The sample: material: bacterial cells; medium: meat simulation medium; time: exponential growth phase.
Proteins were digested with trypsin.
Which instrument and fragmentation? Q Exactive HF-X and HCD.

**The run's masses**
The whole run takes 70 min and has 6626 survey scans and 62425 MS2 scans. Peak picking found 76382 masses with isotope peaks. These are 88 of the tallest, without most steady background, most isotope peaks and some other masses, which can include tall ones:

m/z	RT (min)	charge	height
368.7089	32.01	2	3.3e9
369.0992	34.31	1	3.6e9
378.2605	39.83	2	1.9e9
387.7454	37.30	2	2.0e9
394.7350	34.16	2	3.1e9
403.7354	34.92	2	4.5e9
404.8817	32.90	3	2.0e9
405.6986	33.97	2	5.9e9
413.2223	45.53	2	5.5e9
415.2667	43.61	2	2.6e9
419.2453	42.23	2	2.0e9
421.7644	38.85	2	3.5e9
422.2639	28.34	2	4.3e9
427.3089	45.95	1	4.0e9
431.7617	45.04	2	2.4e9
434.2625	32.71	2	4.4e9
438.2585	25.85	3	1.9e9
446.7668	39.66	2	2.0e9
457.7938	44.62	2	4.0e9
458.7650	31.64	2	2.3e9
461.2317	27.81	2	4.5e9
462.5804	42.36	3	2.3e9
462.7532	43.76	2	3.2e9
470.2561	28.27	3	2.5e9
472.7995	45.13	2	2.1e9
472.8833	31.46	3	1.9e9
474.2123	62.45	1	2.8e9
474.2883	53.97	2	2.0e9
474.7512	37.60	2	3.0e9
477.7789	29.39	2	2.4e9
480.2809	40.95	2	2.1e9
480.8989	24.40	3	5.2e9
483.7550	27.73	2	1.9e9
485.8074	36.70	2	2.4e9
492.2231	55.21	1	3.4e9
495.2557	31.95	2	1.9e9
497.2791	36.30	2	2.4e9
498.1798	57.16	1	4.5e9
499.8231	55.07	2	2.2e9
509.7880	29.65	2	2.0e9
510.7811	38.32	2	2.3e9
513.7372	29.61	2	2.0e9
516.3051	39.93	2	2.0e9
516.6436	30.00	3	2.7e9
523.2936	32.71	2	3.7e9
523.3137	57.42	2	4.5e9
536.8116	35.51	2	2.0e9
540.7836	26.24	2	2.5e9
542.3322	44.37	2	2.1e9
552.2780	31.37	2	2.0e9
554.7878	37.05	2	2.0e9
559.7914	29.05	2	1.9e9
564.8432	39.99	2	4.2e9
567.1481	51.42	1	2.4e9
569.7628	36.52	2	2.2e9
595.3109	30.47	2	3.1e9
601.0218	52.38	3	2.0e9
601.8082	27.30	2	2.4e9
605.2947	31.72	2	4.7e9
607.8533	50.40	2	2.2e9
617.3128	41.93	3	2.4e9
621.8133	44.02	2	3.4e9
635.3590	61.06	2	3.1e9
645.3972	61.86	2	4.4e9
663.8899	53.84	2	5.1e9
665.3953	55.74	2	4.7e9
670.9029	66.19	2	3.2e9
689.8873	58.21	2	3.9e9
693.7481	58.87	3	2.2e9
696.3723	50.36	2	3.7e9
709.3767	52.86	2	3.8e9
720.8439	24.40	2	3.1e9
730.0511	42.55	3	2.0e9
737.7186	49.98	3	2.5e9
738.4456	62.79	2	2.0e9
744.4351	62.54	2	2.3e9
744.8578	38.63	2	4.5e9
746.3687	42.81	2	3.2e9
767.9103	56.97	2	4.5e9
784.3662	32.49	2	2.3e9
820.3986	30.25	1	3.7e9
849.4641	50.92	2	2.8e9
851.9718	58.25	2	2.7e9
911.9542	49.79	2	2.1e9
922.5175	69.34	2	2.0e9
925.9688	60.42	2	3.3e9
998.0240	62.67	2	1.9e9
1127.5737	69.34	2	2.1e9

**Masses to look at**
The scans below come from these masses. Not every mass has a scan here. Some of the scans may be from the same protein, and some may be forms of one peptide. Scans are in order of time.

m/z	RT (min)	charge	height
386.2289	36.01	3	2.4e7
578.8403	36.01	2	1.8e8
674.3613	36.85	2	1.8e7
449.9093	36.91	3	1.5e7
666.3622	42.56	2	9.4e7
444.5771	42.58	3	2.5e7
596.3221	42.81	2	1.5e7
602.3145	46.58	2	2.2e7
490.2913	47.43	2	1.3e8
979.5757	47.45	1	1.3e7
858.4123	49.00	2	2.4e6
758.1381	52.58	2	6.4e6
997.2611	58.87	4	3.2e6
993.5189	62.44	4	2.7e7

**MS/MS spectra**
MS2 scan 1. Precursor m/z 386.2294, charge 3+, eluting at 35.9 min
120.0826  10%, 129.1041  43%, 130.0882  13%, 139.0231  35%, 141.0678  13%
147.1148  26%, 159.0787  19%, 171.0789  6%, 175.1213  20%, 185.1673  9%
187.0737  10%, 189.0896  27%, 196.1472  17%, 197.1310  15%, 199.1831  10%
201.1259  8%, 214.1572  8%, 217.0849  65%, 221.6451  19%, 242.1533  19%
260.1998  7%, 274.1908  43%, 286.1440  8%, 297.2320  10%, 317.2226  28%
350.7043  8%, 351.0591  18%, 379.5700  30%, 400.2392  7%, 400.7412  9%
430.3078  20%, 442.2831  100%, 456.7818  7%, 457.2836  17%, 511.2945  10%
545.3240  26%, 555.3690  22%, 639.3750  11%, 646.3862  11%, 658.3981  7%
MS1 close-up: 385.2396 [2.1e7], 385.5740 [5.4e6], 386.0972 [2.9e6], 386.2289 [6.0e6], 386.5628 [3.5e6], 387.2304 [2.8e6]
Interpreted peaks: 147.11 = y1 +K, 260.20 = y2 +I, 317.22 = y3 +G, 430.31 = y4 +L, 646.39 = y6 +TD, 187.07 = b2 +GE, 511.29 = b5 +KPV, 129.10 = y1-H2O, 130.09 = y1-NH3, 159.08 = a2, 286.14 = int(DLG)
Interpretation: GEKPVTDLGIK [99%]
From: Peptide ABC transporter substrate-binding protein (RAK27_15790, A0AAW9JWV7)

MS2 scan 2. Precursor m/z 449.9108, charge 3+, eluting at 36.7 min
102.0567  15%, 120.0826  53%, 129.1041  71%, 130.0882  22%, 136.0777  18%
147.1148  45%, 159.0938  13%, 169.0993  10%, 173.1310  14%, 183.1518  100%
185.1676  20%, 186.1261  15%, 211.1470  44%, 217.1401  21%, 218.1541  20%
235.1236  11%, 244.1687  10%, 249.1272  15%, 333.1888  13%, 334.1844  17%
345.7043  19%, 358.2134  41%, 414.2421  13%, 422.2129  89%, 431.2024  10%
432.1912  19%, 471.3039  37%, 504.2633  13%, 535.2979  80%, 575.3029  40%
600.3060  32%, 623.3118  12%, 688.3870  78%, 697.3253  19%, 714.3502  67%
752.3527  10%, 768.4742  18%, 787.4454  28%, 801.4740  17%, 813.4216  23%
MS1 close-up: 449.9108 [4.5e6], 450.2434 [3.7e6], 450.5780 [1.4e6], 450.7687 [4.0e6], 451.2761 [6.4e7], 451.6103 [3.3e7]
Interpreted peaks: 147.11 = y1 +K, 218.15 = y2 +A, 422.21 = y4 +GM[+15.9949], 535.30 = y5 +L, 186.13 = b2 +KG, 414.24 = b4 +LD, 600.31 = b6 +GE, 714.35 = b7 +N, 813.42 = b8 +V, 129.10 = y1-H2O, 130.09 = y1-NH3, 358.21 = y4-CH4SO, 169.10 = b2-NH3, 697.33 = b7-NH3, 102.06 = Imm-E
Interpretation: KGLDGENVLGM[+15.9949]AK [99%]
From: Peptide ABC transporter substrate-binding protein (RAK27_15790, A0AAW9JWV7)

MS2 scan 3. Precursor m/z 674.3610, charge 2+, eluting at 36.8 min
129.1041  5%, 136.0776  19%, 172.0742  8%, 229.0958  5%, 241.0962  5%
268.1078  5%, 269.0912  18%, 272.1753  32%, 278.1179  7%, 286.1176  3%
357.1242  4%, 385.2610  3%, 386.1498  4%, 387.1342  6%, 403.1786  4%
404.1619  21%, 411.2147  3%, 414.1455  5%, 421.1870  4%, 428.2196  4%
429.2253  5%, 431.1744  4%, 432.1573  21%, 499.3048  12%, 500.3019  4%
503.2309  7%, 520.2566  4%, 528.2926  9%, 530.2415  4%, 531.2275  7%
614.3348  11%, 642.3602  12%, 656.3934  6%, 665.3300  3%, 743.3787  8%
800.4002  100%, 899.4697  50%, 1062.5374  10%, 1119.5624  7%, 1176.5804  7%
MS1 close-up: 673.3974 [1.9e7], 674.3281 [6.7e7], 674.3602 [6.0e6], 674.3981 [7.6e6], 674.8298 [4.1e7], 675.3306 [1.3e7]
Interpreted peaks: nothing assigned
Interpretation: KGLDGENVLGM[+15.9949]AK [60%]
From: Peptide ABC transporter substrate-binding protein (RAK27_15790, A0AAW9JWV7), if the peptide is right

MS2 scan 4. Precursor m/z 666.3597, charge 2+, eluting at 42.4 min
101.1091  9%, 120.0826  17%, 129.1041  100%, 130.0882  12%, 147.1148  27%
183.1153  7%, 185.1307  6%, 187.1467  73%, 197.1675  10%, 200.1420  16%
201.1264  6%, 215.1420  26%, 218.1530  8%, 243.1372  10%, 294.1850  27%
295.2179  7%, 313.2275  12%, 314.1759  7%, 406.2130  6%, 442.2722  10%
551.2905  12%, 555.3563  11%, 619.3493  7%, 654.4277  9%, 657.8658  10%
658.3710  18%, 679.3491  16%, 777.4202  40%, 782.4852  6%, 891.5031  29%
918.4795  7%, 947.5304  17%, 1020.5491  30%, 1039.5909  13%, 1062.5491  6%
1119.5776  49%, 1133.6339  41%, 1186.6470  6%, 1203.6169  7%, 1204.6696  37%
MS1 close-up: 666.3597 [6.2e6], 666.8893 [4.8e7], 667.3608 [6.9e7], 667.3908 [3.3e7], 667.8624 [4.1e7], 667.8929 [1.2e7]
Against scan 2, the neutral mass is about 16.01 Da lighter. The peaks in common include scan 2's y1 and y2. Shifted by that mass: scan 2's y4 to 406.21.
Interpreted peaks: 147.11 = y1 +K, 218.15 = y2 +A, 406.21 = y4 +GM, 918.48 = y9, 1203.62 = y12 +GLD, 129.10 = y1-H2O, 130.09 = y1-NH3, 201.13 = y2-NH3, 101.11 = a1
Interpretation: KGLDGENVLGMAK [90%]
From: Peptide ABC transporter substrate-binding protein (RAK27_15790, A0AAW9JWV7)
Apparently also in the isolation window: KALEIVQQEFK [z=2] - 200.14 = b2, 294.19 = y2, 313.23 = b3, 442.27 = b4, 551.29 = y4, 555.36 = b5, 654.43 = b6, 679.35 = y5, 782.49 = b7, 891.50 = y7, 1020.55 = y8, 1039.59 = b9, 1133.63 = y9, 1204.67 = y10

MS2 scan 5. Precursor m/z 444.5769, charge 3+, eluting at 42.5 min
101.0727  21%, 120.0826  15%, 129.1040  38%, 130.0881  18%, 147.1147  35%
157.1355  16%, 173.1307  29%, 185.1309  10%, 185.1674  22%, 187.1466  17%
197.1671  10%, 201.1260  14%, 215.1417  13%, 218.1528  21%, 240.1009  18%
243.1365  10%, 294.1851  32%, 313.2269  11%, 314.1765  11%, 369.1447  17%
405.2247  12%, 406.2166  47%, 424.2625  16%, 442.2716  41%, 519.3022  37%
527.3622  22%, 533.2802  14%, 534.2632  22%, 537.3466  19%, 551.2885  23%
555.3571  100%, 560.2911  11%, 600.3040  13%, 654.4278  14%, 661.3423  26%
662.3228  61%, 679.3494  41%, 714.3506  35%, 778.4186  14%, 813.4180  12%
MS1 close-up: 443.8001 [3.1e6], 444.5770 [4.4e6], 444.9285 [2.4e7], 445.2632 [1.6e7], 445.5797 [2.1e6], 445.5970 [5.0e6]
Same neutral mass as scan 4, at another charge and at about the same time. The peaks in common include scan 4's y1, y2 and y4.
Interpreted peaks: 147.11 = y1 +K, 218.15 = y2 +A, 406.22 = y4 +GM, 519.30 = y5 +L, 600.30 = b6, 714.35 = b7 +N, 813.42 = b8 +V, 129.10 = y1-H2O, 130.09 = y1-NH3, 201.13 = y2-NH3
Interpretation: KGLDGENVLGMAK [99%]
From: Peptide ABC transporter substrate-binding protein (RAK27_15790, A0AAW9JWV7)
Apparently also in the isolation window: KALEIVQQEFK [z=3] - 294.19 = y2, 313.23 = b3, 442.27 = b4, 551.29 = y4, 555.36 = b5, 654.43 = b6, 679.35 = y5, 778.42 = y6

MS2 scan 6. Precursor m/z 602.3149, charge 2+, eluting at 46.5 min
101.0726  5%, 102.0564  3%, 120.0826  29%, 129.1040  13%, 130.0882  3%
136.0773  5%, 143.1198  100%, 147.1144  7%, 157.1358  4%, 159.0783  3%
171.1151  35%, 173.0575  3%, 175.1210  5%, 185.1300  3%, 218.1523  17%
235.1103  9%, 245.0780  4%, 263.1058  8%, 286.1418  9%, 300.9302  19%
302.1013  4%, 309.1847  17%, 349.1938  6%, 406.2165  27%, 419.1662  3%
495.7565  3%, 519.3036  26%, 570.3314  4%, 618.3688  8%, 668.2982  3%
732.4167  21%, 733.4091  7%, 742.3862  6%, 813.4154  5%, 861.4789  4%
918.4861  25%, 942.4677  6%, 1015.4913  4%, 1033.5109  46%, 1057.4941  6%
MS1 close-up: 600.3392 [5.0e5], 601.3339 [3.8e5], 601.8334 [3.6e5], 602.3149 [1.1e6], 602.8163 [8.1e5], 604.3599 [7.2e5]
Compared with scan 4, this peptide measures about 128.09 Da lighter. Shared peaks include scan 4's y1, y2, y4 and y9.
Interpreted peaks: 147.11 = y1 +K, 218.15 = y2 +A, 349.19 = y3 +M, 406.22 = y4 +G, 519.30 = y5 +L, 618.37 = y6 +V, 732.42 = y7 +N, 918.49 = y9 +GE, 1033.51 = y10 +D, 171.12 = b2 +GL, 286.14 = b3 +D, 129.10 = y1-H2O, 130.09 = y1-NH3, 1015.49 = y10-H2O, 668.30 = b7-NH3, 143.12 = a2, 173.06 = int(DG), 302.10 = int(DGE), 102.06 = Imm-E
Interpretation: GLDGENVLGMAK [99%]
From: Peptide ABC transporter substrate-binding protein (RAK27_15790, A0AAW9JWV7)

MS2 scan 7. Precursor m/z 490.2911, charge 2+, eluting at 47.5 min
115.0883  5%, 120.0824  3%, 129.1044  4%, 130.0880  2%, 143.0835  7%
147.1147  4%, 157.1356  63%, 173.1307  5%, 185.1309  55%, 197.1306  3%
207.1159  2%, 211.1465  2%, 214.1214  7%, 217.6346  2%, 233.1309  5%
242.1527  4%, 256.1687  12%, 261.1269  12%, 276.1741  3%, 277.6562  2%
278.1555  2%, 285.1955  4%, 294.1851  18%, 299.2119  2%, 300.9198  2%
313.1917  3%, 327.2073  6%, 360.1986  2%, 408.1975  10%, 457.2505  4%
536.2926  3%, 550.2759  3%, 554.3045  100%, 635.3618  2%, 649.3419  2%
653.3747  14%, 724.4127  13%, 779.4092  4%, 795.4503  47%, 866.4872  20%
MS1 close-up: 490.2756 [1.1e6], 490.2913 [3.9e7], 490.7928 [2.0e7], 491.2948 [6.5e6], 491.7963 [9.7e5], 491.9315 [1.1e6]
Interpreted peaks: 147.11 = y1 +K, 294.19 = y2 +F, 457.25 = y3 +Y, 554.30 = y4 +P, 277.66 = y4^2, 653.37 = y5 +V, 724.41 = y6 +A, 795.45 = y7 +A, 866.49 = y8 +A, 185.13 = b2 +LA, 256.17 = b3 +A, 327.21 = b4 +A, 129.10 = y1-H2O, 130.09 = y1-NH3, 276.17 = y2-H2O, 536.29 = y4-H2O, 157.14 = a2, 299.21 = a4, 115.09 = int(AA-CO), 143.08 = int(AA), 197.13 = int(VP), 214.12 = int(AAA), 233.13 = int(PY-CO), 242.15 = int(AAV), 261.13 = int(PY), 313.19 = int(AAAV), 360.20 = int(VPY), 408.20 = int(PYF), 120.08 = Imm-F
Interpretation: LAAAVPYFK [99%]
From: Peptide ABC transporter substrate-binding protein (RAK27_15790, A0AAW9JWV7)

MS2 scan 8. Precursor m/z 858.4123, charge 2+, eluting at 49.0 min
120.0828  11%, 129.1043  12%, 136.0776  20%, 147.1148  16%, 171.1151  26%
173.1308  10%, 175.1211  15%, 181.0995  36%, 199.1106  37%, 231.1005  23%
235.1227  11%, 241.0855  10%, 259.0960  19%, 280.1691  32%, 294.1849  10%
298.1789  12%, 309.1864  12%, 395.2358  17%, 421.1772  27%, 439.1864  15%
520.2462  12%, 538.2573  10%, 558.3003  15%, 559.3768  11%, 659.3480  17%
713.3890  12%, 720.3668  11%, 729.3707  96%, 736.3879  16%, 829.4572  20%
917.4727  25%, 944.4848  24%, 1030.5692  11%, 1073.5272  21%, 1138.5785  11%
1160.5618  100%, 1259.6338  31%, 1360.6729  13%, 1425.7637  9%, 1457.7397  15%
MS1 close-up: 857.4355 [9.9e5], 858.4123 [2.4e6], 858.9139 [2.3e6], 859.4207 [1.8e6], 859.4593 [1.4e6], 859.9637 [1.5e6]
Interpreted peaks: 147.11 = y1 +K, 294.18 = y2 +F, 395.24 = y3 +T, 558.30 = y4 +Y, 659.35 = y5 +T, 829.46 = y7 +GL, 944.48 = y8 +D, 1073.53 = y9 +E, 1160.56 = y10 +S, 1259.63 = y11 +V, 1360.67 = y12 +T, 1457.74 = y13 +P, 729.37 = y13^2, 259.10 = b2 +EE, 129.10 = y1-H2O, 720.37 = y13-H2O^2, 241.09 = b2-H2O, 439.19 = b4-H2O, 538.26 = b5-H2O, 231.10 = a2, 171.12 = int(GL), 181.10 = int(PT-H2O), 199.11 = int(PT), 280.17 = int(PTV-H2O), 298.18 = int(PTV), 120.08 = Imm-F, 136.08 = Imm-Y
Interpretation: EEPTVSEDGLTYTFK [99%]
From: Peptide ABC transporter substrate-binding protein (RAK27_15790, A0AAW9JWV7)

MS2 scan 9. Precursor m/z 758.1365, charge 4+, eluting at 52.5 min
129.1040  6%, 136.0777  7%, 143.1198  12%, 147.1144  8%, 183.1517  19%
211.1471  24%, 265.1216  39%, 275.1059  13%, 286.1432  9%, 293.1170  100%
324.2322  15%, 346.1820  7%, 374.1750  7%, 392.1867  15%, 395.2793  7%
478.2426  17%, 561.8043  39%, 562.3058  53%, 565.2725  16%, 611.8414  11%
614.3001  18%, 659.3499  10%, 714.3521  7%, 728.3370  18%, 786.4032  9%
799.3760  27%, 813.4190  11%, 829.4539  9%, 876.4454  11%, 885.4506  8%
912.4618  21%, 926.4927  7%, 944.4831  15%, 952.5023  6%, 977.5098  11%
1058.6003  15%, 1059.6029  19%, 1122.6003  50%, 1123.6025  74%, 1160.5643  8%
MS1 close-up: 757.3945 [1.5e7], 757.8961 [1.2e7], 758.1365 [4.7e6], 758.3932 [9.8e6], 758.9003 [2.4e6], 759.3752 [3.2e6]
Interpreted peaks: 147.11 = y1 +K, 659.35 = y5, 829.45 = y7 +GL, 944.48 = y8 +D, 1160.56 = y10 +SE, 714.35 = b7, 813.42 = b8 +V, 926.49 = b9 +L, 786.40 = b15^2, 885.45 = b17^2 +PT, 912.46 = b26^3, 129.10 = y1-H2O, 876.45 = b17-H2O^2, 136.08 = Imm-Y
Interpretation: KGLDGENVLGMAKEEPTVSEDGLTYTFK as its M+1 isotope [90%]
From: Peptide ABC transporter substrate-binding protein (RAK27_15790, A0AAW9JWV7)

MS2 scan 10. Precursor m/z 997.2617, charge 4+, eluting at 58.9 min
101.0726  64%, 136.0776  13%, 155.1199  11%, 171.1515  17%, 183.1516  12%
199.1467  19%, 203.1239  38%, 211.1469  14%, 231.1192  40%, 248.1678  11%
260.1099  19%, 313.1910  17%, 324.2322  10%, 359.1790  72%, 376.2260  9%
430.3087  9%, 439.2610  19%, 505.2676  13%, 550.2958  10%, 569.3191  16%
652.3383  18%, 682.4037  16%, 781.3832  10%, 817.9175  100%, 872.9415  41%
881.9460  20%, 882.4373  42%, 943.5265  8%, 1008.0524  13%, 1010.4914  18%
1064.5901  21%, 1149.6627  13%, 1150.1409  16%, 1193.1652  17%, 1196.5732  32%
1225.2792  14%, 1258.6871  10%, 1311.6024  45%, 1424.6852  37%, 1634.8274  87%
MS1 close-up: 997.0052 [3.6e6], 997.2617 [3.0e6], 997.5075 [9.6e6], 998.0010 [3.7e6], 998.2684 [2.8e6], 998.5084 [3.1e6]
Interpreted peaks: 430.31 = y4, 943.53 = y18^2, 1008.05 = y19^2 +E, 1064.59 = y20^2 +I, 1193.17 = y23^2 +SGI, 1258.69 = y24^2 +M, 1225.28 = y34^3, 199.15 = b2 +VV, 313.19 = b3 +N, 171.15 = a2, 101.07 = Imm-Q, 136.08 = Imm-Y
Interpretation: VVNPETAAQYSYM[+15.9949]MSGIIENASEISKGEKPVTDLGIK [50%] / VVNPETAAQYSYMM[+15.9949]SGIIENASEISKGEKPVTDLGIK [10%]
Same sequence; the site is what is uncertain.
From: Peptide ABC transporter substrate-binding protein (RAK27_15790, A0AAW9JWV7), if the peptide is right

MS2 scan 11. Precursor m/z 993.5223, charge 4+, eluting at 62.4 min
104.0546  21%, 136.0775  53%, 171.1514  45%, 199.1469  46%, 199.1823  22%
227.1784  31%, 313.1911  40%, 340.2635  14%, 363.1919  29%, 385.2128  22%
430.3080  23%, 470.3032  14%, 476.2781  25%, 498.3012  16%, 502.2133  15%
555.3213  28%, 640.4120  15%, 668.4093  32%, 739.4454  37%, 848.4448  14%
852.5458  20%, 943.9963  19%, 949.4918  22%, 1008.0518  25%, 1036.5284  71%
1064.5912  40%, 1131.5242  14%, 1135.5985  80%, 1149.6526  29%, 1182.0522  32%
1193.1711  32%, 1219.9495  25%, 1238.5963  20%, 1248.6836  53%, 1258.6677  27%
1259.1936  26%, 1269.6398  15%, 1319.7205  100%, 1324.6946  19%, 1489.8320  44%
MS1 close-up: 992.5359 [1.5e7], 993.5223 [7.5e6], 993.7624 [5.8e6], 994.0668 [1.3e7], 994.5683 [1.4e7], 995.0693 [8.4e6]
Interpreted peaks: 430.31 = y4, 1008.05 = y19^2, 1064.59 = y20^2 +I, 1149.65 = y22^2 +GI, 1193.17 = y23^2 +S, 1219.95 = y34^3, 199.15 = b2 +VV, 313.19 = b3 +N, 171.15 = a2, 104.05 = Imm-M, 136.08 = Imm-Y
Interpretation: VVNPETAAQYSYMMSGIIENASEISKGEKPVTDLGIK as its M+1 isotope [60%]
From: Peptide ABC transporter substrate-binding protein (RAK27_15790, A0AAW9JWV7), if the peptide is right

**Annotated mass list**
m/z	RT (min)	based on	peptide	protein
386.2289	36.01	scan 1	GEKPVTDLGIK	Peptide ABC transporter substrate-binding protein (A0AAW9JWV7)
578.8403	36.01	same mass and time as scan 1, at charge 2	GEKPVTDLGIK	Peptide ABC transporter substrate-binding protein (A0AAW9JWV7)
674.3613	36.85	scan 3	KGLDGENVLGM[+15.9949]AK (uncertain)	Peptide ABC transporter substrate-binding protein (A0AAW9JWV7), if the peptide is right
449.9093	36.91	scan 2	KGLDGENVLGM[+15.9949]AK	Peptide ABC transporter substrate-binding protein (A0AAW9JWV7)
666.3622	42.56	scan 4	KGLDGENVLGMAK	Peptide ABC transporter substrate-binding protein (A0AAW9JWV7)
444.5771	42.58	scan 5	KGLDGENVLGMAK	Peptide ABC transporter substrate-binding protein (A0AAW9JWV7)
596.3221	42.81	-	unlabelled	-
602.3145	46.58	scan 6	GLDGENVLGMAK	Peptide ABC transporter substrate-binding protein (A0AAW9JWV7)
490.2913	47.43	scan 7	LAAAVPYFK	Peptide ABC transporter substrate-binding protein (A0AAW9JWV7)
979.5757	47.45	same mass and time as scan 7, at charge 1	LAAAVPYFK	Peptide ABC transporter substrate-binding protein (A0AAW9JWV7)
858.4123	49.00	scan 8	EEPTVSEDGLTYTFK	Peptide ABC transporter substrate-binding protein (A0AAW9JWV7)
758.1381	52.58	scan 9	KGLDGENVLGMAKEEPTVSEDGLTYTFK as its M+1 isotope	Peptide ABC transporter substrate-binding protein (A0AAW9JWV7)
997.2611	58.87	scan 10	VVNPETAAQYSYM[+15.9949]MSGIIENASEISKGEKPVTDLGIK (only a guess)	Peptide ABC transporter substrate-binding protein (A0AAW9JWV7), if the peptide is right
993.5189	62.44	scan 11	VVNPETAAQYSYMMSGIIENASEISKGEKPVTDLGIK as its M+1 isotope (uncertain)	Peptide ABC transporter substrate-binding protein (A0AAW9JWV7), if the peptide is right

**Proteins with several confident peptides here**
- Scans 1, 2, 4, 5, 6, 7, 8 and 9: 6 peptides of Peptide ABC transporter substrate-binding protein (RAK27_15790, A0AAW9JWV7). These scans cover residues 85-112, 163-173 and 184-192 of its 562 residues. Scans 3, 10 and 11 may belong here too.